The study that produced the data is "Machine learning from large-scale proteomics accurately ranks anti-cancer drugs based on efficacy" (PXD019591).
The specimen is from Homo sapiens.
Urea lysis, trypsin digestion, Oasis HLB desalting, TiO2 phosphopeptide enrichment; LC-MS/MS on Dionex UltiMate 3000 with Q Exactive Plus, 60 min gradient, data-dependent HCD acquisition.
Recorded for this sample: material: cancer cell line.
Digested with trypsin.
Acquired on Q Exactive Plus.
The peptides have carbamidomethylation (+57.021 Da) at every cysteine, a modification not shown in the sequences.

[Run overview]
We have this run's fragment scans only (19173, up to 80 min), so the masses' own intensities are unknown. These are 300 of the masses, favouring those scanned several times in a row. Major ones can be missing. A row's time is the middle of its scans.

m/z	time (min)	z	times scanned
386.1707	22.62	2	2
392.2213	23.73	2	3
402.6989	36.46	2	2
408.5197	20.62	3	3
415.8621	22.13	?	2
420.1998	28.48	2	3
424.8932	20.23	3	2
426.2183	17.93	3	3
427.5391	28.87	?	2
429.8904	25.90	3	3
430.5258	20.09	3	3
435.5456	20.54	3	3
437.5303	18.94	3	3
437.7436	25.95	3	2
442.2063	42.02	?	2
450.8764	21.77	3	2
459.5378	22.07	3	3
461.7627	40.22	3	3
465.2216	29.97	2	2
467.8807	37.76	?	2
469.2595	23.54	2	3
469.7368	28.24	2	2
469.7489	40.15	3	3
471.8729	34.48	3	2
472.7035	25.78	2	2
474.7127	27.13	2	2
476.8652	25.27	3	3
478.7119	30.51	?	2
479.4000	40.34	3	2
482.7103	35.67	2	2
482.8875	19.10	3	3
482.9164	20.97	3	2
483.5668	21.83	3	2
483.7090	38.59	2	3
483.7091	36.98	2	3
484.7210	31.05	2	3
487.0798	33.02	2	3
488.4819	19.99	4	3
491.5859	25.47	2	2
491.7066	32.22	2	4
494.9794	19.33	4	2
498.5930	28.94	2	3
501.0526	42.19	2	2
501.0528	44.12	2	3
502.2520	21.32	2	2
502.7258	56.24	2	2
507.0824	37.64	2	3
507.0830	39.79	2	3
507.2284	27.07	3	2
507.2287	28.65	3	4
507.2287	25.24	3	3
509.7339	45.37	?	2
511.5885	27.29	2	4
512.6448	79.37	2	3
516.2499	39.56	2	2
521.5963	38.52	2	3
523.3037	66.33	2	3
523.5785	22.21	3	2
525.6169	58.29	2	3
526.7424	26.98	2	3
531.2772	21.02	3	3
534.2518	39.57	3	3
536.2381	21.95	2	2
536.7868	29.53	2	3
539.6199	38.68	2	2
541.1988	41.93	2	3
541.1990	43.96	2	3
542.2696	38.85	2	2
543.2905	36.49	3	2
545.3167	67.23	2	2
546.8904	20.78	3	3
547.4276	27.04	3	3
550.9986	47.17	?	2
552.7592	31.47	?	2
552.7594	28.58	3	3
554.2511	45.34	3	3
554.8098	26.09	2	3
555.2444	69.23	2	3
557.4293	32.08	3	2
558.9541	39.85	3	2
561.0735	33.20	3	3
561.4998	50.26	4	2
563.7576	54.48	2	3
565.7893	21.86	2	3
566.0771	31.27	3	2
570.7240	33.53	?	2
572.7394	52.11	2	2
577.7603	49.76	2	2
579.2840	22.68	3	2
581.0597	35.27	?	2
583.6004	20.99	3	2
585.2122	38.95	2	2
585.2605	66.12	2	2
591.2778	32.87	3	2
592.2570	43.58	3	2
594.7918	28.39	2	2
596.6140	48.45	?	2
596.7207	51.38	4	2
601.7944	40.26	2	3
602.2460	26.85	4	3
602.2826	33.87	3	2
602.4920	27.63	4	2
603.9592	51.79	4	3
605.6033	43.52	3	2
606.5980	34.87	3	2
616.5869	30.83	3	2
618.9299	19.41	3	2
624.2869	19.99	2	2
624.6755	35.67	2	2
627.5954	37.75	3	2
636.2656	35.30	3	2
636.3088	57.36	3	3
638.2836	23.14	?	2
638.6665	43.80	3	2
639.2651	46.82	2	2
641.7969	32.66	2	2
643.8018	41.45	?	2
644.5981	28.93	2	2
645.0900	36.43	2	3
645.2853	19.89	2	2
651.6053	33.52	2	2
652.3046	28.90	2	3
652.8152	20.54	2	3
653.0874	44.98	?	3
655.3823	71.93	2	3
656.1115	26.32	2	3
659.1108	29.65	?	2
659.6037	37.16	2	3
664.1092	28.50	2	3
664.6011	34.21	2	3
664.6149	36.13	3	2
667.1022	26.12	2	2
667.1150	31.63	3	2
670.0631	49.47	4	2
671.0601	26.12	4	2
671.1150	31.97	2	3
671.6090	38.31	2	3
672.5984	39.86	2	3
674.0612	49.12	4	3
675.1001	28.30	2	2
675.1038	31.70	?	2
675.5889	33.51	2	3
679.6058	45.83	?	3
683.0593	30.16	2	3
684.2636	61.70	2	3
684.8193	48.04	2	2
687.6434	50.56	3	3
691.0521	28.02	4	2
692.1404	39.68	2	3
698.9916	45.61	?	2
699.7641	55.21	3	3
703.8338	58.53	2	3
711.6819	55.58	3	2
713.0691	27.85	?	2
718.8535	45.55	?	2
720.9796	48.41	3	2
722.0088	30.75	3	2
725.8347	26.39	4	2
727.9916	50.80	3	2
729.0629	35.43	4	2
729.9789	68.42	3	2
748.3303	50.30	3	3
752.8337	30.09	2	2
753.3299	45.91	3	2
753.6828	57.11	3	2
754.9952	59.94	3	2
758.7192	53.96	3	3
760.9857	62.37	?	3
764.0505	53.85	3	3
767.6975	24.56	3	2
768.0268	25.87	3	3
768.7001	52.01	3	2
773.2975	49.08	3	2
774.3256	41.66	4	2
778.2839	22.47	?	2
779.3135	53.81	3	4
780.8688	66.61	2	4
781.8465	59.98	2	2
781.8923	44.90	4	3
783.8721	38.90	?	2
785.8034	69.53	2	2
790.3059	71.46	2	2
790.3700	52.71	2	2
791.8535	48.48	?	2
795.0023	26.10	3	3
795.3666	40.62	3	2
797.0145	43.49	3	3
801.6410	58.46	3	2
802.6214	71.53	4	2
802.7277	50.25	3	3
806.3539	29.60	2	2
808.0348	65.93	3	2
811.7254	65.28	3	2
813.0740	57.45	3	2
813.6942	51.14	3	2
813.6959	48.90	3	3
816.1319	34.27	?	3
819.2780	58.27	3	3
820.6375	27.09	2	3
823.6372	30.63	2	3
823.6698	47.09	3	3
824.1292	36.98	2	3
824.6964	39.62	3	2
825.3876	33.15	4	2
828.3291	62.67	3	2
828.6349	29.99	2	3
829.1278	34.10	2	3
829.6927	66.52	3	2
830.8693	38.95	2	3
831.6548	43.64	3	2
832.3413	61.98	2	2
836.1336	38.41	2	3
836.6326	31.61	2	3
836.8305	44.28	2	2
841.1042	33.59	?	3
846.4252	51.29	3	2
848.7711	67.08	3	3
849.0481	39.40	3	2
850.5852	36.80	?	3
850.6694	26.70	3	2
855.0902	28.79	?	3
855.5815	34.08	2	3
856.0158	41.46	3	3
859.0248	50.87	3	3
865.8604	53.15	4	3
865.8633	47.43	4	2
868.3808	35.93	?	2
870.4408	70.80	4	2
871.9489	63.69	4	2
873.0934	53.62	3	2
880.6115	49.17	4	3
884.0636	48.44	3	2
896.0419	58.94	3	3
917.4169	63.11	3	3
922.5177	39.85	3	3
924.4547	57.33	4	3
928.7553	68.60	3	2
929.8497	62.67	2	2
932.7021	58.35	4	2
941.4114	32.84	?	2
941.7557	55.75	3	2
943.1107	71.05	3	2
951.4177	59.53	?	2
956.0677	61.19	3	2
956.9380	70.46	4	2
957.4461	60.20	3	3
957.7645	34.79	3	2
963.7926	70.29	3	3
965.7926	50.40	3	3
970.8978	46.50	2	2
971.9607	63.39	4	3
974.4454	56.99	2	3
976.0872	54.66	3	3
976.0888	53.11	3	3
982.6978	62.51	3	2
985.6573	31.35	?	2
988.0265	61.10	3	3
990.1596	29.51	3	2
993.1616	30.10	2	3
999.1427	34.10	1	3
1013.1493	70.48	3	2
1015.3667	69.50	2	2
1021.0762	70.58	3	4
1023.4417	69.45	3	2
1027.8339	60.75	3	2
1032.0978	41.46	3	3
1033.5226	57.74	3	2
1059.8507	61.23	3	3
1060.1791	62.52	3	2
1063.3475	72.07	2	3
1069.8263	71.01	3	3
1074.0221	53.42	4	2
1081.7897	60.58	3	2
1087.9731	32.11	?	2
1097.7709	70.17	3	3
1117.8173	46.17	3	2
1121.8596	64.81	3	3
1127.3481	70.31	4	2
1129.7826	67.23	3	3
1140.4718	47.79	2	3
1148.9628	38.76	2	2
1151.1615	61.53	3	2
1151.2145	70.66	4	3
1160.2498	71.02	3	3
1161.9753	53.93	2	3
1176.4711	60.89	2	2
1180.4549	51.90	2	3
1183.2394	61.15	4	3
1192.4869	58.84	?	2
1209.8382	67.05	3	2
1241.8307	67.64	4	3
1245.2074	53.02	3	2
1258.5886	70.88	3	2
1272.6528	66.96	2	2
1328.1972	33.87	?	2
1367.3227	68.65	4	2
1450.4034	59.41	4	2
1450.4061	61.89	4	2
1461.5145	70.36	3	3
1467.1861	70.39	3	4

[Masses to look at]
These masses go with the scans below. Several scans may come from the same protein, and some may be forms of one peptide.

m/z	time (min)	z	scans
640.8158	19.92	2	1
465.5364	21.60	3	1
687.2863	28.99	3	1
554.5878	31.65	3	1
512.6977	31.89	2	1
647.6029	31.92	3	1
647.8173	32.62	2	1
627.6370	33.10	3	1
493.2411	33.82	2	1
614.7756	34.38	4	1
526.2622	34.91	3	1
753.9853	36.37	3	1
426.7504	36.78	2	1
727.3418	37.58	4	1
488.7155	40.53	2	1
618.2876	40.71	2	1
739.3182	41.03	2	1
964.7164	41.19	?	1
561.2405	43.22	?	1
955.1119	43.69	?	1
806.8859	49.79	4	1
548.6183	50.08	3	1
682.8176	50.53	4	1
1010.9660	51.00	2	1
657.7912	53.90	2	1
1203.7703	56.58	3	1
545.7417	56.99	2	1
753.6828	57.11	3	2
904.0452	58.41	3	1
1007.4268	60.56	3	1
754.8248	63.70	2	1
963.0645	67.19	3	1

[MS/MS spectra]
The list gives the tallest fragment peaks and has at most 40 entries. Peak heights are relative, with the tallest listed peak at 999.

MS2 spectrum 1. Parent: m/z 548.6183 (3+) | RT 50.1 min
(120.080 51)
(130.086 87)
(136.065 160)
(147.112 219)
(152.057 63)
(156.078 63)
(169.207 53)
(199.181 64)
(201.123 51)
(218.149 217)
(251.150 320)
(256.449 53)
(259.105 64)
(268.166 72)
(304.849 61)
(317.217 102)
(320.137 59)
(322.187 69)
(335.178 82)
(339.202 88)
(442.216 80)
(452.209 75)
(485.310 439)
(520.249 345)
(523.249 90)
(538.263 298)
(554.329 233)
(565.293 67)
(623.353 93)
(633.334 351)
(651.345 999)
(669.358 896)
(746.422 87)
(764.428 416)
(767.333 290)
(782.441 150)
Peaks accounted for: 147.112 (y1+) | 218.149 (y2+) | 317.217 (y3+) | 485.310 (y5+) | 767.333 (y7+) | 251.150 (b2+) | 322.187 (b3+) | 538.263 (b5+) | 651.345 (b6+) | 764.428 (b7+) | 130.086 (y1-NH3+) | 201.123 (y2-NH3+) | 554.329 (y6-H3PO4+) | 669.358 (y7-H3PO4+) | 335.178 (y7-H3PO4++) | 782.441 (y8-H3PO4+) | 520.249 (b5-H2O+) | 633.334 (b6-H2O+) | 746.422 (b7-H2O+) | 623.353 (a6+) | 268.166 (int(PAV)) | 339.202 (int(PAVA))
Top hit: IHAESLLLDS(+79.97)PAVAK
How sure: high
Other candidates: n/a
From: Oxysterol-binding protein-related protein 3 (OSBPL3, Q9H4L5)

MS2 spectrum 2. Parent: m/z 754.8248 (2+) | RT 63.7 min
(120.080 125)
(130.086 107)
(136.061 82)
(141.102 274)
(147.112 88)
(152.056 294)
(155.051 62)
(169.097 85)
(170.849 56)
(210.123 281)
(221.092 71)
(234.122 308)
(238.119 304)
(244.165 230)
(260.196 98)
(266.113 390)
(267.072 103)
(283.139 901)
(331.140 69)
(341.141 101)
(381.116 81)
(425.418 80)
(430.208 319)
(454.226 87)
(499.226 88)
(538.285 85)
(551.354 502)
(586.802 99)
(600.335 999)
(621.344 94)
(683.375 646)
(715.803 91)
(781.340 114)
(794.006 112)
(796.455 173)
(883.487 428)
Peaks accounted for: 147.112 (y1+) | 260.196 (y2+) | 600.335 (y5+) | 781.340 (y6+) | 267.072 (b2+) | 381.116 (b3+) | 130.086 (y1-NH3+) | 683.375 (y6-H3PO4+) | 796.455 (y7-H3PO4+) | 883.487 (y8-H3PO4+) | 169.097 (b2-H3PO4+) | 283.139 (b3-H3PO4+) | 430.208 (b4-H3PO4+) | 341.141 (int(PNE)) | 454.226 (int(PNEI)) | 120.080 (imm. F)
Top hit: S(+79.97)VNFSLT(+79.97)PNEIK
How sure: high
Other candidates: n/a
From: Microtubule-associated protein 1B (MAP1B, P46821)

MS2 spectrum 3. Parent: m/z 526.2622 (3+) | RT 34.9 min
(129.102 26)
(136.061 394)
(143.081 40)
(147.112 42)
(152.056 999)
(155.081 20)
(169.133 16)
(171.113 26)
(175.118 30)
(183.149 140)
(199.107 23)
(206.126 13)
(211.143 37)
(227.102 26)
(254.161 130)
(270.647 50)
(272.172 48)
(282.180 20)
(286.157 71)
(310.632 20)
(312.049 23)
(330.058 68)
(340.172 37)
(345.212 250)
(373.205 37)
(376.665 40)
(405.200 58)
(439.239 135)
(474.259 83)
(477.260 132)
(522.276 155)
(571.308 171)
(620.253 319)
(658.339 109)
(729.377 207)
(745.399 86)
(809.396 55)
Peaks accounted for: 147.112 (y1+) | 345.212 (y3+) | 474.259 (y4+) | 571.308 (y5+) | 286.157 (y5++) | 658.339 (y6+) | 729.377 (y7+) | 129.102 (y1-H2O+) | 340.172 (b3-H3PO4+) | 439.239 (b4-H3PO4+) | 620.253 (b5-H2O+) | 270.647 (b5-H3PO4++) | 310.632 (b5-H2O++) | 282.180 (int(PLA))
Top hit: RNS(+79.97)VTPLASPEPTK
How sure: fairly high
Other candidates: n/a
From: 6-phosphofructo-2-kinase/fructose-2,6-bisphosphatase 3 (PFKFB3, Q16875)

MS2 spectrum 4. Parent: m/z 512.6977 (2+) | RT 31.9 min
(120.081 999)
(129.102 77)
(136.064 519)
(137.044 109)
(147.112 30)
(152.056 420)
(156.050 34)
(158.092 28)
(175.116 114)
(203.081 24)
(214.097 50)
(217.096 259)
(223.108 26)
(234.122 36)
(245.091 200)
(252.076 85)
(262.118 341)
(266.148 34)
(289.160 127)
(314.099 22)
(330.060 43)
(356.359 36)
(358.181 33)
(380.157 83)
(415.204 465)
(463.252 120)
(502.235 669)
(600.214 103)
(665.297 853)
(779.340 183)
Peaks accounted for: 175.116 (y1+) | 289.160 (y3+) | 600.214 (y6+) | 262.118 (b2+) | 158.092 (y1-NH3+) | 358.181 (y4-H3PO4+) | 415.204 (y5-H3PO4+) | 502.235 (y6-H3PO4+) | 665.297 (y7-H3PO4+) | 779.340 (y8-H3PO4+) | 245.091 (b2-NH3+) | 234.122 (a2+) | 120.081 (imm. F)
Top hit: FNYSGS(+79.97)GGR
How sure: fairly high
Other candidates: n/a
From: Interleukin enhancer-binding factor 3 (ILF3, Q12906)

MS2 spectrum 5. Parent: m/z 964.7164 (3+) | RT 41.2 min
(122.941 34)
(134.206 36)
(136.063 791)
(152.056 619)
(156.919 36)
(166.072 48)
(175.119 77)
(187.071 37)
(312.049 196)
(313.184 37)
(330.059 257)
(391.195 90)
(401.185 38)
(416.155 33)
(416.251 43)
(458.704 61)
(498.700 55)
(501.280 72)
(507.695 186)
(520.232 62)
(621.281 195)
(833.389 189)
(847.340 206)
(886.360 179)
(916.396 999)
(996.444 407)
Peaks accounted for: 175.119 (y1+) | 391.195 (y3+) | 520.232 (y4+) | 621.281 (y5+) | 507.695 (y8++) | 833.389 (b8+) | 996.444 (b9+) | 916.396 (y8-H3PO4+) | 458.704 (y8-H3PO4++)
Top hit: RGPNYTSGYGTNSELS(+79.97)NPS(+79.97)ETESER
How sure: very low
Other candidates: RGPNYTSGYGTNS(+79.97)ELSNPS(+79.97)ETESER [very low]; RGPNYTSGYGT(+79.97)NSELSNPS(+79.97)ETESER [very low]
From: RNA-binding protein FXR1 (FXR1, P51114)

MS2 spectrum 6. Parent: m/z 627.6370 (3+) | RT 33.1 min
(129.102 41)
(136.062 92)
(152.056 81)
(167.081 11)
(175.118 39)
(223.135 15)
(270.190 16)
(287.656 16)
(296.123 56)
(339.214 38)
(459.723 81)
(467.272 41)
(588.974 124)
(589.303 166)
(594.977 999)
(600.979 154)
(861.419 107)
Peaks accounted for: 175.118 (y1+) | 223.135 (y3++) | 287.656 (y4++) | 459.723 (y7++) | 270.190 (b2+) | 339.214 (b3-H3PO4+) | 467.272 (b4-H3PO4+) | 594.977 (parent-H3PO4+++)
Top hit: RLS(+79.97)QIGVENTEENRR
How sure: high
Other candidates: n/a
From: Fructose-bisphosphate aldolase C (ALDOC, P09972)

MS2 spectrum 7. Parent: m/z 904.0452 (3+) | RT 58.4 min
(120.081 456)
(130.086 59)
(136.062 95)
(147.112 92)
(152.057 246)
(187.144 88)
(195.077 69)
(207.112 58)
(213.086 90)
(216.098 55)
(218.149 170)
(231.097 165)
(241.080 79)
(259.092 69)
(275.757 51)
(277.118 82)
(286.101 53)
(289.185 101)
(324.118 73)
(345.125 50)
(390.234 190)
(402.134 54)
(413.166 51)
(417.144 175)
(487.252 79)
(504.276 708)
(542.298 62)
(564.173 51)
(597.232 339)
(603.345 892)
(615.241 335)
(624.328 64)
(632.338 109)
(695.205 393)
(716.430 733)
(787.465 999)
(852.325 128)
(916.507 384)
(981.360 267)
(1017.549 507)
Peaks accounted for: 147.112 (y1+) | 218.149 (y2+) | 289.185 (y3+) | 390.234 (y4+) | 504.276 (y5+) | 603.345 (y6+) | 716.430 (y7+) | 787.465 (y8+) | 916.507 (y9+) | 1017.549 (y10+) | 130.086 (y1-NH3+) | 487.252 (y5-NH3+) | 417.144 (b4-H3PO4+) | 615.241 (b6-H3PO4+) | 695.205 (b6-H2O+) | 213.086 (int(ET-H2O)) | 216.098 (int(NT)) | 231.097 (int(ET)) | 241.080 (int(EE-H2O)) | 259.092 (int(EE)) | 277.118 (int(FE)) | 120.081 (imm. F)
Top hit: MSES(+79.97)PTPCSGSSFEETEALVNTAAK
How sure: medium
Other candidates: MS(+79.97)ESPTPCSGSSFEETEALVNTAAK [very low]; MSESPT(+79.97)PCSGSSFEETEALVNTAAK [very low]
From: Transforming acidic coiled-coil-containing protein 2 (TACC2, O95359)

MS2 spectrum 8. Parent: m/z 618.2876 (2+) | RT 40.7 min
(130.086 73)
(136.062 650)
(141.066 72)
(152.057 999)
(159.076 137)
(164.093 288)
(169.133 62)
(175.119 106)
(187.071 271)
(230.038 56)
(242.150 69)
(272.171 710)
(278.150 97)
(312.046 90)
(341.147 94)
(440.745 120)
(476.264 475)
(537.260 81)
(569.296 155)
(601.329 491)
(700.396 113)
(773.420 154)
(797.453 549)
Peaks accounted for: 175.119 (y1+) | 272.171 (y2+) | 601.329 (y5+) | 700.396 (y6+) | 797.453 (y7+) | 187.071 (b2+) | 440.745 (y8-H3PO4++) | 476.264 (y9-H3PO4++) | 341.147 (b4-H3PO4+) | 537.260 (b6-H3PO4+) | 159.076 (a2+) | 569.296 (parent-H3PO4++)
Top hit: GEAT(+79.97)PVSIEPR
How sure: high
Other candidates: n/a
From: Mitotic deacetylase-associated SANT domain protein (MIDEAS, Q6PJG2)

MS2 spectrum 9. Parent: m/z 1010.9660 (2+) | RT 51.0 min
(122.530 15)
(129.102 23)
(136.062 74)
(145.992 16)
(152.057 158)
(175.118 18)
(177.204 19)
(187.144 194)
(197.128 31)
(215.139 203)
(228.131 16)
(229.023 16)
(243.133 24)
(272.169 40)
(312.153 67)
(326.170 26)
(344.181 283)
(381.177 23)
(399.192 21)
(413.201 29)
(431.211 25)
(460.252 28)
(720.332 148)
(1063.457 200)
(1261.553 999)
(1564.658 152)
Peaks accounted for: 175.118 (y1+) | 272.169 (y2+) | 460.252 (y4+) | 720.332 (y6+) | 1063.457 (y9+) | 1261.553 (y11+) | 1564.658 (y14+) | 215.139 (b2+) | 344.181 (b3+) | 197.128 (b2-H2O+) | 326.170 (b3-H2O+) | 187.144 (a2+) | 243.133 (int(IE))
Top hit: TIEISSEPTPMDEMSTPR
How sure: high
Other candidates: n/a
From: Microtubule-associated protein 1B (MAP1B, P46821)

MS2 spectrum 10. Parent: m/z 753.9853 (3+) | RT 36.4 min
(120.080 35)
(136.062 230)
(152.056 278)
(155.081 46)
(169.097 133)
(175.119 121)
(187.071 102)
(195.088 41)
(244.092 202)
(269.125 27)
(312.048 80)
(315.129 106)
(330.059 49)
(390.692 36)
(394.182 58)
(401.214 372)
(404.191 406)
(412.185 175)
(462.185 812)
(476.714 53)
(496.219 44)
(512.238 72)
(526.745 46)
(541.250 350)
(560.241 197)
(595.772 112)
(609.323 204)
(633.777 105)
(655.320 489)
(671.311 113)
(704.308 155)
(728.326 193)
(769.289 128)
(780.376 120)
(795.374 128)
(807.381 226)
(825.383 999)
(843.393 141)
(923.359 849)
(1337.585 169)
Peaks accounted for: 175.119 (y1+) | 401.214 (y3+) | 769.289 (y7+) | 923.359 (y9+) | 462.185 (y9++) | 195.088 (b2+) | 394.182 (b5+) | 541.250 (b6+) | 780.376 (b9+) | 390.692 (b9++) | 476.714 (b11++) | 512.238 (b12++) | 633.777 (b15++) | 1337.585 (b16+) | 671.311 (y7-H3PO4+) | 728.326 (y8-H3PO4+) | 825.383 (y9-H3PO4+) | 155.081 (int(PG)) | 169.097 (int(PA)) | 187.071 (int(DA)) | 244.092 (int(AGD)) | 269.125 (int(PGGG)) | 315.129 (int(AAGD)) | 412.185 (int(PAAGD)) | 120.080 (imm. F)
Top hit: GHAGAFPAAGDAGEGAPGGGSS(+79.97)PER
How sure: medium
Other candidates: GHAGAFPAAGDAGEGAPGGGS(+79.97)SPER [very low]
From: Proline and serine-rich protein 2 (PROSER2, Q86WR7)

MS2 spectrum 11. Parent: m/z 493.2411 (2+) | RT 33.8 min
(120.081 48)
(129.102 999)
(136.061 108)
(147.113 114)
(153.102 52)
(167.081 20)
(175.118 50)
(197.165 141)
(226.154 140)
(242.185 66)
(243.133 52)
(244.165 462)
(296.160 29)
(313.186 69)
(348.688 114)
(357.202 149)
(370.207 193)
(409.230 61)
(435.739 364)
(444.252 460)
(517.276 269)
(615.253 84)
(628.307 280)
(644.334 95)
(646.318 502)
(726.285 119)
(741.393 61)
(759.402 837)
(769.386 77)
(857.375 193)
Peaks accounted for: 147.113 (y1+) | 244.165 (y2+) | 615.253 (y5+) | 857.375 (y7+) | 242.185 (b2+) | 129.102 (y1-H2O+) | 226.154 (y2-H2O+) | 313.186 (y3-H3PO4+) | 370.207 (y4-H3PO4+) | 517.276 (y5-H3PO4+) | 646.318 (y6-H3PO4+) | 726.285 (y6-H2O+) | 759.402 (y7-H3PO4+) | 644.334 (b6-H3PO4+) | 741.393 (b7-H3PO4+) | 444.252 (parent-H3PO4++) | 243.133 (int(LE)) | 120.081 (imm. F)
Top hit: KLEFGS(+79.97)PK
How sure: high
Other candidates: n/a
From: Protein phosphatase Slingshot homolog 1 (SSH1, Q8WYL5)

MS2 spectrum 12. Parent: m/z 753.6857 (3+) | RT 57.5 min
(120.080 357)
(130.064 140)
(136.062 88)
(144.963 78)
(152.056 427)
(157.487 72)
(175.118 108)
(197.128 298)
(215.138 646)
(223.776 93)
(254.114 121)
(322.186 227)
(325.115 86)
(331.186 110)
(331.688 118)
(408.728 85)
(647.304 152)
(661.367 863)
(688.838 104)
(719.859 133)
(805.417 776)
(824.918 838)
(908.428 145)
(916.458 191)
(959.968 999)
Peaks accounted for: 175.118 (y1+) | 322.186 (y2+) | 661.367 (y5+) | 331.186 (y5++) | 805.417 (y7+) | 719.859 (y12++) | 824.918 (y14++) | 908.428 (y15++) | 916.458 (y16-H3PO4++) | 959.968 (y17-H3PO4++) | 215.138 (a2+) | 120.080 (imm. F)
Top hit: ELSNS(+79.97)PLRENSFGSPLEFR
How sure: high
Other candidates: n/a
From: Serine/arginine repetitive matrix protein 2 (SRRM2, Q9UQ35)

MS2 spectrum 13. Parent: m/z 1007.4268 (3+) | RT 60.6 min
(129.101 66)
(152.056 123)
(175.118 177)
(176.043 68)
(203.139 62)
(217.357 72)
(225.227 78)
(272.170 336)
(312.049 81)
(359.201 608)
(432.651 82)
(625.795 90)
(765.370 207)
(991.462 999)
Peaks accounted for: 175.118 (y1+) | 272.170 (y2+) | 359.201 (y3+) | 765.370 (y6+) | 991.462 (y8+)
Top hit: NRNS(+79.97)ASQVASSLENMDMNPECFVSPR
How sure: very low
Other candidates: NRNSAS(+79.97)QVASSLENMDMNPECFVSPR [very low]; NRNSASQVAS(+79.97)SLENMDMNPECFVSPR [very low]; NRNSASQVASS(+79.97)LENMDMNPECFVSPR [very low]
From: Fermitin family homolog 1 (FERMT1, Q9BQL6), if the peptide is right

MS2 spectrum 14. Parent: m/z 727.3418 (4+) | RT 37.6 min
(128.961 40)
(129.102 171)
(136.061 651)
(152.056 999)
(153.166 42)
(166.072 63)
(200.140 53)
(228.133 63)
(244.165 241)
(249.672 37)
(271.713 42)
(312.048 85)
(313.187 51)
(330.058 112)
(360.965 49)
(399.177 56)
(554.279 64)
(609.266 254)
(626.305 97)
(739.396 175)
Peaks accounted for: 244.165 (y2+) | 609.266 (y5+) | 399.177 (b3+) | 626.305 (b5+) | 739.396 (b6+) | 129.102 (y1-H2O+) | 313.187 (y3-H3PO4+) | 554.279 (y10-H3PO4++)
Top hit: FNHNLLPSETAHKPDLSSKT(+79.97)PTS(+79.97)PK
How sure: very low
Other candidates: FNHNLLPSETAHKPDLS(+79.97)SKTPTS(+79.97)PK [very low]; FNHNLLPSETAHKPDLSS(+79.97)KTPTS(+79.97)PK [very low]; FNHNLLPS(+79.97)ETAHKPDLSSKTPTS(+79.97)PK [very low]
From: Tight junction protein 1 (TJP1, Q07157), if the peptide is right

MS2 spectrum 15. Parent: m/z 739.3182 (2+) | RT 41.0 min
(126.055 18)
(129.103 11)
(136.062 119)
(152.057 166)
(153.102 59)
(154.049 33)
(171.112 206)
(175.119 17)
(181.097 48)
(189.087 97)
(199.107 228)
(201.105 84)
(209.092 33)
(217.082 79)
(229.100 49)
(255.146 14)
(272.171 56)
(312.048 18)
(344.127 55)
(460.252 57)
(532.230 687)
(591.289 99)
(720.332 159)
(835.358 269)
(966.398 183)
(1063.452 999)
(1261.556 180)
Against scan 9, this peptide measures about 543.30 Da lighter. Shared peaks include that scan's y1+, y2+, y4+, y6+, y9+ and y11+.
Peaks accounted for: 175.119 (y1+) | 272.171 (y2+) | 460.252 (y4+) | 591.289 (y5+) | 720.332 (y6+) | 835.358 (y7+) | 966.398 (y8+) | 1063.452 (y9+) | 532.230 (y9++) | 1261.556 (y11+) | 217.082 (b2+) | 255.146 (y2-NH3+) | 189.087 (a2+) | 171.112 (int(PT-CO)) | 181.097 (int(PT-H2O)) | 199.107 (int(PT)) | 201.105 (int(PM-CO)) | 229.100 (int(PM)) | 344.127 (int(PMD))
Top hit: SEPTPMDEMSTPR
How sure: high
Other candidates: n/a
From: Microtubule-associated protein 1B (MAP1B, P46821)

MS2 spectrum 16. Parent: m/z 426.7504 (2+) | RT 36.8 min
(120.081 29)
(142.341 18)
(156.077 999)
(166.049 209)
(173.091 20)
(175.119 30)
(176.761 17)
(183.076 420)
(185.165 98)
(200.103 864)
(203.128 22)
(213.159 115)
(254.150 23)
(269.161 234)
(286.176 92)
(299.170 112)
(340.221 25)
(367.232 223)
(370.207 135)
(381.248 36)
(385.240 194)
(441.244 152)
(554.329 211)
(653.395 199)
Peaks accounted for: 156.077 (y1+) | 269.161 (y2+) | 370.207 (y3+) | 441.244 (y4+) | 554.329 (y5+) | 653.395 (y6+) | 200.103 (b2+) | 299.170 (b3+) | 183.076 (b2-NH3+) | 173.091 (int(AT)) | 185.165 (int(VL-CO)) | 213.159 (int(VL)) | 286.176 (int(LAT))
Top hit: AQVLATIH
How sure: high
Other candidates: n/a
From: Proline and serine-rich protein 2 (PROSER2, Q86WR7)

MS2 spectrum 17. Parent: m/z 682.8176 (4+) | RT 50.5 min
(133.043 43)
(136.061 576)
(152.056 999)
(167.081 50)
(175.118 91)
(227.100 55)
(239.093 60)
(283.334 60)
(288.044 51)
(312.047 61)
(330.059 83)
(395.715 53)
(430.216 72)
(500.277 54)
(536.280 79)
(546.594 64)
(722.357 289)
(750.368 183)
Peaks accounted for: 175.118 (y1+) | 536.280 (y4+) | 722.357 (y5+) | 430.216 (y6++) | 750.368 (y12++)
Top hit: GPSHPLDLGTSS(+79.97)PNTSQIHWTPYR
How sure: very low
Other candidates: GPS(+79.97)HPLDLGTSSPNTSQIHWTPYR [very low]; GPSHPLDLGTS(+79.97)SPNTSQIHWTPYR [very low]; GPSHPLDLGT(+79.97)SSPNTSQIHWTPYR [very low]
From: Vinexin (SORBS3, O60504), if the peptide is right

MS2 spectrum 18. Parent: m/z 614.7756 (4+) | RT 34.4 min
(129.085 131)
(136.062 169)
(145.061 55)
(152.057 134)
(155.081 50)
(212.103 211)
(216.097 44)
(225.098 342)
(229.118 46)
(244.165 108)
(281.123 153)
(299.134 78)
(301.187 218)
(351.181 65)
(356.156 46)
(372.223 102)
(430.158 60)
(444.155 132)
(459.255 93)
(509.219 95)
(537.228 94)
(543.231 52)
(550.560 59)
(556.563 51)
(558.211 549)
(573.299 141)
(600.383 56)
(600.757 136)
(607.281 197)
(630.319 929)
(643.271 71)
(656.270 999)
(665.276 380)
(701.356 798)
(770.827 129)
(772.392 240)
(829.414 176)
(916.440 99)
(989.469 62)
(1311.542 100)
Peaks accounted for: 244.165 (y2+) | 301.187 (y3+) | 372.223 (y4+) | 459.255 (y5+) | 573.299 (y6+) | 630.319 (y7+) | 701.356 (y8+) | 351.181 (y8++) | 772.392 (y9+) | 829.414 (y10+) | 916.440 (y11+) | 225.098 (b2+) | 444.155 (b8++) | 558.211 (b10++) | 665.276 (b12++) | 770.827 (b14++) | 543.231 (b15+++) | 509.219 (b10-H3PO4++) | 1311.542 (b12-H2O+) | 656.270 (b12-H2O++) | 145.061 (int(SG)) | 155.081 (int(GP)) | 212.103 (int(PN)) | 216.097 (int(SGA)) | 229.118 (int(LD)) | 281.123 (int(PNS-H2O)) | 299.134 (int(PNS)) | 356.156 (int(PNSG))
Top hit: SHTS(+79.97)EGAHLDITPNSGAAGNSAGPK
How sure: low
Other candidates: SHT(+79.97)SEGAHLDITPNSGAAGNSAGPK [very low]; S(+79.97)HTSEGAHLDITPNSGAAGNSAGPK [very low]
From: Protein NDRG1 (NDRG1, Q92597)

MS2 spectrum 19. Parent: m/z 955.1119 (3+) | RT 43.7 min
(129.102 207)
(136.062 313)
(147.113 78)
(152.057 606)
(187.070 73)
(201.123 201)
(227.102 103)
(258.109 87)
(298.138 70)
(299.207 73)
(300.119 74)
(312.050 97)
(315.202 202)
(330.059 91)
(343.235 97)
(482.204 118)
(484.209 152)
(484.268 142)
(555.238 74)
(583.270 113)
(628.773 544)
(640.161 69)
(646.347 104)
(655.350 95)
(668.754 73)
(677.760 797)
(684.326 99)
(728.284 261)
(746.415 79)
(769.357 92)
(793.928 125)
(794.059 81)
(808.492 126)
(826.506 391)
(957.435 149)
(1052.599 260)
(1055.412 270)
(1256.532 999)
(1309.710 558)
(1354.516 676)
Peaks accounted for: 147.113 (y1+) | 315.202 (y3+) | 482.204 (y4+) | 1055.412 (y10+) | 1354.516 (y13+) | 677.760 (y13++) | 728.284 (y14++) | 343.235 (b3+) | 826.506 (b8+) | 1052.599 (b10+) | 1309.710 (b13+) | 655.350 (b13++) | 129.102 (y1-H2O+) | 201.123 (y2-NH3+) | 957.435 (y10-H3PO4+) | 1256.532 (y13-H3PO4+) | 628.773 (y13-H3PO4++) | 668.754 (y13-H2O++) | 808.492 (b8-H2O+) | 646.347 (b13-H2O++) | 746.415 (b15-H2O++) | 187.070 (int(GE)) | 227.102 (int(PE)) | 258.109 (int(QE)) | 298.138 (int(APE)) | 300.119 (int(PSD)) | 583.270 (int(PEAGEV))
Top hit: KTLPLTTAPEAGEVTPSDSGGQEDS(+79.97)PAK
How sure: fairly high
Other candidates: n/a
From: Transforming acidic coiled-coil-containing protein 2 (TACC2, O95359)

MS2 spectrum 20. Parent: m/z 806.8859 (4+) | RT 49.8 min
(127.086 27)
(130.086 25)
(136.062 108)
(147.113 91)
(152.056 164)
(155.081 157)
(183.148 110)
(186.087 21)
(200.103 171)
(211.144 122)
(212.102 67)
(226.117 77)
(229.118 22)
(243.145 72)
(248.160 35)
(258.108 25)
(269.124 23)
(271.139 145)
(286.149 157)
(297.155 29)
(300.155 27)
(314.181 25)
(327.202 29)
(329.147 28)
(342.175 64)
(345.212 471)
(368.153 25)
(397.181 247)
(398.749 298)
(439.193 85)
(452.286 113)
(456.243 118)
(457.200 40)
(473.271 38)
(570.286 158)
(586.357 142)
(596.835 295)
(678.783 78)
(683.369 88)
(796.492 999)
Peaks accounted for: 147.113 (y1+) | 248.160 (y2+) | 345.212 (y3+) | 473.271 (y4+) | 586.357 (y5+) | 796.492 (y7+) | 398.749 (y7++) | 596.835 (y12++) | 200.103 (b3+) | 271.139 (b4+) | 342.175 (b5+) | 457.200 (b6+) | 570.286 (b7+) | 683.369 (b8+) | 130.086 (y1-NH3+) | 327.202 (y3-H2O+) | 456.243 (y4-NH3+) | 439.193 (b6-H2O+) | 243.145 (a4+) | 314.181 (a5+) | 127.086 (int(PG-CO)) | 155.081 (int(PG)) | 183.148 (int(PL-CO)) | 186.087 (int(GQ)) | 211.144 (int(PL)) | 212.102 (int(PGG)) | 226.117 (int(QP)) | 229.118 (int(DL)) | 258.108 (int(AAD)) | 269.124 (int(PGGG)) | 300.155 (int(ADL)) | 329.147 (int(AAAD)) | 397.181 (int(PGGGQ)) | 452.286 (int(QPLL))
Top hit: GAAAADLLSSS(+79.97)PESQHGGTQSPGGGQPLLQPTK
How sure: very low
Other candidates: GAAAADLLSSSPESQHGGTQS(+79.97)PGGGQPLLQPTK [very low]; GAAAADLLSS(+79.97)SPESQHGGTQSPGGGQPLLQPTK [very low]; GAAAADLLSSSPES(+79.97)QHGGTQSPGGGQPLLQPTK [very low]
From: Tyrosine-protein phosphatase non-receptor type 23 (PTPN23, Q9H3S7), if the peptide is right

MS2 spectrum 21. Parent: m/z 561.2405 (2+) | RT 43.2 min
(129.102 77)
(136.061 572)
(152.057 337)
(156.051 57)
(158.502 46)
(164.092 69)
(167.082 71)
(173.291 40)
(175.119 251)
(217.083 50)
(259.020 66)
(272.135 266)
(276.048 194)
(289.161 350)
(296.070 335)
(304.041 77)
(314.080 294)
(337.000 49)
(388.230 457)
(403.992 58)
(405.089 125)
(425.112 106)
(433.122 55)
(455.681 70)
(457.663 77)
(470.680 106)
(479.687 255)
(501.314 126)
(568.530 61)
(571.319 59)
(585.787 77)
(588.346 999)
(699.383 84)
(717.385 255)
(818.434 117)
Peaks accounted for: 175.119 (y1+) | 388.230 (y3+) | 501.314 (y4+) | 588.346 (y5+) | 571.319 (y5-NH3+)
Top hit: AKS(+79.97)S(+79.97)SLNVR
How sure: low
Other candidates: n/a
From: RasGAP-activating-like protein 1 (RASAL1, O95294), if the peptide is right

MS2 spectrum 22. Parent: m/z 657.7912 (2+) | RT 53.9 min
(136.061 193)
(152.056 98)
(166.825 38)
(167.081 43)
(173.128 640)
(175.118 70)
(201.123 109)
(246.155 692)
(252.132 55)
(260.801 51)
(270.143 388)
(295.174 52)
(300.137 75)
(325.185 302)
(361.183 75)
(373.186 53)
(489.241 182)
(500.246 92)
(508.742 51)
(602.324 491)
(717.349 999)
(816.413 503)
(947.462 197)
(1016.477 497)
Peaks accounted for: 175.118 (y1+) | 246.155 (y2+) | 361.183 (y3+) | 489.241 (y4+) | 602.324 (y5+) | 717.349 (y6+) | 816.413 (y7+) | 947.462 (y8+) | 201.123 (b2+) | 1016.477 (y9-H3PO4+) | 508.742 (y9-H3PO4++) | 270.143 (b3-H3PO4+) | 500.246 (b5-H3PO4+) | 173.128 (a2+)
Top hit: SLS(+79.97)MVDLQDAR
How sure: high
Other candidates: n/a
From: Disabled homolog 2-interacting protein (DAB2IP, Q5VWQ8)

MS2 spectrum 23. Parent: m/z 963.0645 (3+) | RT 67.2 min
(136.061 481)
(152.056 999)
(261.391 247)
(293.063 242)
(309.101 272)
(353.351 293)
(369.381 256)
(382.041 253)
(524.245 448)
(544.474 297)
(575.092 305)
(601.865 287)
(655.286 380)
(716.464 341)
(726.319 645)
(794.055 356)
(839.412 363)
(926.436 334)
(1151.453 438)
Peaks accounted for: 524.245 (y4+) | 655.286 (y5+) | 726.319 (y6+) | 839.412 (y7+) | 926.436 (y8+)
Top hit: SEQSSMSIEFGQES(+79.97)PEQSLAMDFSR
How sure: very low
Other candidates: S(+79.97)EQSSMSIEFGQESPEQSLAMDFSR [very low]; SEQS(+79.97)SMSIEFGQESPEQSLAMDFSR [very low]; SEQSS(+79.97)MSIEFGQESPEQSLAMDFSR [very low]
From: Microtubule-associated protein 1B (MAP1B, P46821), if the peptide is right

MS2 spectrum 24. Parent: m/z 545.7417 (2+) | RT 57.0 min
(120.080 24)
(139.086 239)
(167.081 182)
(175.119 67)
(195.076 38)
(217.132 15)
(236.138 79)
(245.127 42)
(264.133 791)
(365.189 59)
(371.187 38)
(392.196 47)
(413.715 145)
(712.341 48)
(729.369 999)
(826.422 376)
Peaks accounted for: 175.119 (y1+) | 729.369 (y5+) | 365.189 (y5++) | 826.422 (y6+) | 413.715 (y6++) | 712.341 (y5-NH3+) | 167.081 (b2-H3PO4+) | 264.133 (b3-H3PO4+) | 217.132 (int(PF-CO)) | 245.127 (int(PF)) | 392.196 (int(PFF)) | 120.080 (imm. F)
Top hit: S(+79.97)PPPFFYR
How sure: fairly high
Other candidates: n/a
From: Protein phosphatase Slingshot homolog 1 (SSH1, Q8WYL5)

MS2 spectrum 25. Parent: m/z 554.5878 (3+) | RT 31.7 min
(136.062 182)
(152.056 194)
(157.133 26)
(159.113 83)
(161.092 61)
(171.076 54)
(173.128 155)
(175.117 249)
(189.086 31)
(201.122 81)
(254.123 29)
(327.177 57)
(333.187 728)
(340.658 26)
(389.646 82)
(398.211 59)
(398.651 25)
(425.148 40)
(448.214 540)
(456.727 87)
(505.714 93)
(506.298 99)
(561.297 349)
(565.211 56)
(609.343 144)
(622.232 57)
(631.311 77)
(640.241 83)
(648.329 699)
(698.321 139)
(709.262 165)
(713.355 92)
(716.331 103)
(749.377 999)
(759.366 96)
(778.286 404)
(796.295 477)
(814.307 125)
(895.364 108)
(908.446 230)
Peaks accounted for: 175.117 (y1+) | 333.187 (y3+) | 448.214 (y4+) | 561.297 (y5+) | 648.329 (y6+) | 749.377 (y7+) | 640.241 (b6+) | 814.307 (b8+) | 327.177 (b3-H3PO4+) | 398.211 (b4-H3PO4+) | 565.211 (b5-H2O+) | 622.232 (b6-H2O+) | 709.262 (b7-H2O+) | 716.331 (b8-H3PO4+) | 796.295 (b8-H2O+) | 398.651 (b8-H2O++) | 895.364 (b9-H2O+) | 161.092 (int(TS-CO)) | 171.076 (int(TS-H2O)) | 173.128 (int(VT-CO)) | 189.086 (int(TS)) | 201.122 (int(VT))
Top hit: SRT(+79.97)ASGSSVTSLDGTR
How sure: medium
Other candidates: S(+79.97)RTASGSSVTSLDGTR [very low]
From: Protein NDRG1 (NDRG1, Q92597)

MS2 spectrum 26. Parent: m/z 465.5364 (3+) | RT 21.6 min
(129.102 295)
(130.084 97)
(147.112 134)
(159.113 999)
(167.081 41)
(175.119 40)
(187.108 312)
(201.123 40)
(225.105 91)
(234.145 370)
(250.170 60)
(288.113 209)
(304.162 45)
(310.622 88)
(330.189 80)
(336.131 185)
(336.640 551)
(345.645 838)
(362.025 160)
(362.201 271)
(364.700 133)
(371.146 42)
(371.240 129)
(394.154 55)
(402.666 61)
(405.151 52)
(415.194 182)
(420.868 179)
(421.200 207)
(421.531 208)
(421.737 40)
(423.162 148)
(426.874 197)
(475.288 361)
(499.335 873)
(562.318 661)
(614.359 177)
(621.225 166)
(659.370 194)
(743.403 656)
Peaks accounted for: 147.112 (y1+) | 234.145 (y2+) | 362.201 (y3+) | 475.288 (y4+) | 562.318 (y5+) | 659.370 (y6+) | 330.189 (y6++) | 129.102 (y1-H2O+) | 130.084 (y1-NH3+) | 364.700 (y7-H3PO4++) | 336.131 (b3-NH3+) | 423.162 (b4-NH3+)
Top hit: QSHSES(+79.97)PSLQSK
How sure: high
Other candidates: n/a
From: Serine/arginine repetitive matrix protein 2 (SRRM2, Q9UQ35)

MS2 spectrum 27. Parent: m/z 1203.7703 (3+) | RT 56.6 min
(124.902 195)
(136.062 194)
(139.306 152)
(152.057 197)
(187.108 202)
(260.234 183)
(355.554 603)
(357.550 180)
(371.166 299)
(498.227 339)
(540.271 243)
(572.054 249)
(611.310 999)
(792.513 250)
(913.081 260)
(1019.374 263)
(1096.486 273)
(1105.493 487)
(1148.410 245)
Peaks accounted for: 371.166 (y3+) | 1019.374 (y8+) | 1148.410 (y9+) | 498.227 (b7-H3PO4+) | 611.310 (b8-H3PO4+)
Top hit: GAS(+79.97)AATGIPLES(+79.97)DEDSNDNDNDIENENCMHTN
How sure: very low
Other candidates: GAS(+79.97)AATGIPLESDEDS(+79.97)NDNDNDIENENCMHTN [very low]; GASAAT(+79.97)GIPLES(+79.97)DEDSNDNDNDIENENCMHTN [very low]; GASAAT(+79.97)GIPLESDEDS(+79.97)NDNDNDIENENCMHTN [very low]
From: Ubiquitin carboxyl-terminal hydrolase 15 (USP15, Q9Y4E8), if the peptide is right

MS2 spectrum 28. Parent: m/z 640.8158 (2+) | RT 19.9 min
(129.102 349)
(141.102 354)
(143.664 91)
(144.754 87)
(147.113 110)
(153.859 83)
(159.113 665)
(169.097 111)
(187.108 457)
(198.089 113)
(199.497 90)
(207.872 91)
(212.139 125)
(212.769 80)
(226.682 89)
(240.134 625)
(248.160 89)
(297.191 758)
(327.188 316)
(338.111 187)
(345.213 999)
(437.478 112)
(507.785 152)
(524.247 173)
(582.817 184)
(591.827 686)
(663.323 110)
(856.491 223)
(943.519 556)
Peaks accounted for: 147.113 (y1+) | 248.160 (y2+) | 345.213 (y3+) | 856.491 (y8+) | 943.519 (y9+) | 507.785 (y10++) | 338.111 (b3+) | 129.102 (y1-H2O+) | 169.097 (b2-H3PO4+) | 240.134 (b3-H3PO4+) | 591.827 (parent-H3PO4++) | 297.191 (int(PAK))
Top hit: S(+79.97)VASSQPAKPTK
How sure: high
Other candidates: n/a
From: Tight junction protein 1 (TJP1, Q07157)

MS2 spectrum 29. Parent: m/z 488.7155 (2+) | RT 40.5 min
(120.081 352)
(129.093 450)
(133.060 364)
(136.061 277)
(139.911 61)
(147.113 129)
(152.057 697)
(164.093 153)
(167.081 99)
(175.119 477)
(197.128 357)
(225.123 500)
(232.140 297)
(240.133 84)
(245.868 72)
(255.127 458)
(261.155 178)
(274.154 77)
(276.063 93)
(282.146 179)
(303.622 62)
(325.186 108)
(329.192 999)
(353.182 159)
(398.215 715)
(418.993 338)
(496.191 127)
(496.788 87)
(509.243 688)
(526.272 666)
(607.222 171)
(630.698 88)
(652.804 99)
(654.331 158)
Peaks accounted for: 175.119 (y1+) | 232.140 (y2+) | 329.192 (y3+) | 496.191 (y4+) | 225.123 (b2+) | 282.146 (b3+) | 353.182 (b4+) | 398.215 (y4-H3PO4+) | 526.272 (y5-H3PO4+) | 607.222 (y5-NH3+) | 303.622 (y5-H2O++) | 654.331 (y7-H3PO4+) | 197.128 (a2+) | 325.186 (a4+)
Top hit: (-17.03)-QLGAQS(+79.97)PGR
How sure: high
Other candidates: n/a
From: Microtubule-associated protein 1B (MAP1B, P46821) (or a close relative)

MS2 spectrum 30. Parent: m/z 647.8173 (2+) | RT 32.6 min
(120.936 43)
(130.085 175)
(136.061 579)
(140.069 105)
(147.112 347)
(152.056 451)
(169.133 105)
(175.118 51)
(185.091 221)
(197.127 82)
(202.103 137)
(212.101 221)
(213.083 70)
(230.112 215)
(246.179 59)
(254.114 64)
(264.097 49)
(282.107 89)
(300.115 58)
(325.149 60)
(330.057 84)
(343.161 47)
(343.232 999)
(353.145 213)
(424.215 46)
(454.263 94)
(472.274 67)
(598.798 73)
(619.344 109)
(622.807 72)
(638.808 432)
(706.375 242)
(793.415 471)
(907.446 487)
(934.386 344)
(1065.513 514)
Peaks accounted for: 147.112 (y1+) | 246.179 (y2+) | 343.232 (y3+) | 472.274 (y4+) | 619.344 (y5+) | 706.375 (y6+) | 907.446 (y8+) | 1065.513 (y10+) | 230.112 (b2+) | 130.085 (y1-NH3+) | 454.263 (y4-H2O+) | 212.101 (b2-H2O+) | 213.083 (b2-NH3+) | 300.115 (b3-NH3+) | 934.386 (b9-H2O+) | 638.808 (parent-H2O++) | 169.133 (int(PV-CO)) | 197.127 (int(PV))
Top hit: QTSANSSFEPVK
How sure: high
Other candidates: n/a
From: Protein transport protein Sec16A (SEC16A, O15027)

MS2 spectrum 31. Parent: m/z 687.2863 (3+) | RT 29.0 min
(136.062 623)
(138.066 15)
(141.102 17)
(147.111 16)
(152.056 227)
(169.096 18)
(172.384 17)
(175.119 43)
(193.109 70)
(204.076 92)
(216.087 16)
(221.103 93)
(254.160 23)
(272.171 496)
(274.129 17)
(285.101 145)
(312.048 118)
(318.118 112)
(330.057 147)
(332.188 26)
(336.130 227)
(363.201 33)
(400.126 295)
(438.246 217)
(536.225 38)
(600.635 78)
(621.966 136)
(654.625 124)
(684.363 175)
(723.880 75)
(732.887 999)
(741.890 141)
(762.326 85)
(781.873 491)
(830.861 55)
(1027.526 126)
Peaks accounted for: 175.119 (y1+) | 272.171 (y2+) | 536.225 (y4+) | 830.861 (y14++) | 285.101 (b2+) | 400.126 (b3+) | 762.326 (b7+) | 254.160 (y2-H2O+) | 438.246 (y4-H3PO4+) | 781.873 (y14-H3PO4++) | 221.103 (b2-CH4SO+) | 336.130 (b3-CH4SO+) | 654.625 (parent-H3PO4+++) | 363.201 (int(PPPA))
Top hit: HM(+15.99)DPPPAPVQDRS(+79.97)PS(+79.97)PR
How sure: fairly high
Other candidates: n/a
From: Microtubule-associated protein 1B (MAP1B, P46821)

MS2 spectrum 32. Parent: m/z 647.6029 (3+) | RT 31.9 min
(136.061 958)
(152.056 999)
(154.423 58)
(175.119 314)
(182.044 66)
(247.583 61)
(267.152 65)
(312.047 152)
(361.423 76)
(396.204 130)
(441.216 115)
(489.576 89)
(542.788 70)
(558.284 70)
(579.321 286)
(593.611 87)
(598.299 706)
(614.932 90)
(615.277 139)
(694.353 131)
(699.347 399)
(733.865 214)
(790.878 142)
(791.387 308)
Peaks accounted for: 175.119 (y1+) | 579.321 (y5+) | 694.353 (y6+) | 396.204 (y7++) | 542.788 (y9++) | 699.347 (y12++) | 733.865 (y13-H3PO4++) | 790.878 (y14-H3PO4++) | 614.932 (parent-H3PO4+++)
Top hit: DM(+15.99)NS(+79.97)PTDRHPDGYLAR
How sure: high
Other candidates: n/a
From: SLIT-ROBO Rho GTPase-activating protein 1 (SRGAP1, Q7Z6B7)

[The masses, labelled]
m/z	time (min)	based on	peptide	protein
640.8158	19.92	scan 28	S(+79.97)VASSQPAKPTK	TJP1
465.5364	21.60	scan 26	QSHSES(+79.97)PSLQSK	SRRM2
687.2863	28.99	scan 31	HM(+15.99)DPPPAPVQDRS(+79.97)PS(+79.97)PR	MAP1B
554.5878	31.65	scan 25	SRT(+79.97)ASGSSVTSLDGTR (site uncertain)	NDRG1
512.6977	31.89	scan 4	FNYSGS(+79.97)GGR	ILF3
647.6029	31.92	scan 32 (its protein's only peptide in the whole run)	DM(+15.99)NS(+79.97)PTDRHPDGYLAR	SRGAP1 (rests on one peptide)
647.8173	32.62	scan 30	QTSANSSFEPVK	SEC16A
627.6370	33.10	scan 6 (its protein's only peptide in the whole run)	RLS(+79.97)QIGVENTEENRR	ALDOC (rests on one peptide)
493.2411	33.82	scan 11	KLEFGS(+79.97)PK	SSH1
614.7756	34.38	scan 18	SHTS(+79.97)EGAHLDITPNSGAAGNSAGPK (site uncertain)	NDRG1
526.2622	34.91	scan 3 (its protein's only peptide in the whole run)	RNS(+79.97)VTPLASPEPTK	PFKFB3 (rests on one peptide)
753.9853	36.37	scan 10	GHAGAFPAAGDAGEGAPGGGSS(+79.97)PER (site uncertain)	PROSER2
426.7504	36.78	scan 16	AQVLATIH	PROSER2
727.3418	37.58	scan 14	FNHNLLPSETAHKPDLSSKT(+79.97)PTS(+79.97)PK (only a guess)	TJP1, if the peptide is right
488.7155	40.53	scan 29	(-17.03)-QLGAQS(+79.97)PGR	MAP1B (or a close relative)
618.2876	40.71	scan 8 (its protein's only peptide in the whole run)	GEAT(+79.97)PVSIEPR	MIDEAS (rests on one peptide)
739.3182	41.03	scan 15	SEPTPMDEMSTPR	MAP1B
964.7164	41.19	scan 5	RGPNYTSGYGTNSELS(+79.97)NPS(+79.97)ETESER (site uncertain)	FXR1
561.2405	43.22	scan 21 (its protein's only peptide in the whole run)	AKS(+79.97)S(+79.97)SLNVR (only a guess)	RASAL1, if the peptide is right (rests on one peptide)
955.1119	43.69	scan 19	KTLPLTTAPEAGEVTPSDSGGQEDS(+79.97)PAK	TACC2
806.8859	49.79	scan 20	GAAAADLLSSS(+79.97)PESQHGGTQSPGGGQPLLQPTK (only a guess)	PTPN23, if the peptide is right
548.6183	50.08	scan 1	IHAESLLLDS(+79.97)PAVAK	OSBPL3
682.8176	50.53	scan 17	GPSHPLDLGTSS(+79.97)PNTSQIHWTPYR (only a guess)	SORBS3, if the peptide is right
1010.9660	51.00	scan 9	TIEISSEPTPMDEMSTPR	MAP1B
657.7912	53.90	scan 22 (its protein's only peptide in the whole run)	SLS(+79.97)MVDLQDAR	DAB2IP (rests on one peptide)
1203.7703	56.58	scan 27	GAS(+79.97)AATGIPLES(+79.97)DEDSNDNDNDIENENCMHTN (only a guess)	USP15, if the peptide is right
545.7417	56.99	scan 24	S(+79.97)PPPFFYR	SSH1
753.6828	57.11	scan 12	ELSNS(+79.97)PLRENSFGSPLEFR	SRRM2
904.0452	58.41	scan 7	MSES(+79.97)PTPCSGSSFEETEALVNTAAK (site uncertain)	TACC2
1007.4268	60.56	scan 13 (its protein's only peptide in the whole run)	NRNS(+79.97)ASQVASSLENMDMNPECFVSPR (only a guess)	FERMT1, if the peptide is right (rests on one peptide)
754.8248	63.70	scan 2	S(+79.97)VNFSLT(+79.97)PNEIK	MAP1B
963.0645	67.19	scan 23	SEQSSMSIEFGQES(+79.97)PEQSLAMDFSR (only a guess)	MAP1B, if the peptide is right

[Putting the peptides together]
- Scans 2, 9, 15, 29 and 31: 5 peptides of Microtubule-associated protein 1B (MAP1B, P46821). These scans cover residues 1071-1079, 1123-1140, 1276-1287 and 2197-2213 of its 2468 residues. 1 of the peptides could also come from a close relative. Scan 23 may belong here too.
- Scans 7 and 19: 2 peptides of Transforming acidic coiled-coil-containing protein 2 (TACC2, O95359). These scans cover residues 2232-2259 and 2566-2590 of its 2948 residues.
- Scans 10 and 16: 2 peptides of Proline and serine-rich protein 2 (PROSER2, Q86WR7). These scans cover residues 283-315 of its 435 residues.
- Scans 11 and 24: 2 peptides of Protein phosphatase Slingshot homolog 1 (SSH1, Q8WYL5). These scans cover residues 571-578 and 897-904 of its 1049 residues.
- Scans 12 and 26: 2 peptides of Serine/arginine repetitive matrix protein 2 (SRRM2, Q9UQ35). These scans cover residues 1078-1089 and 1316-1334 of its 2752 residues.
- Scans 18 and 25: 2 peptides of Protein NDRG1 (NDRG1, Q92597). These scans cover residues 326-341 and 364-388 of its 394 residues.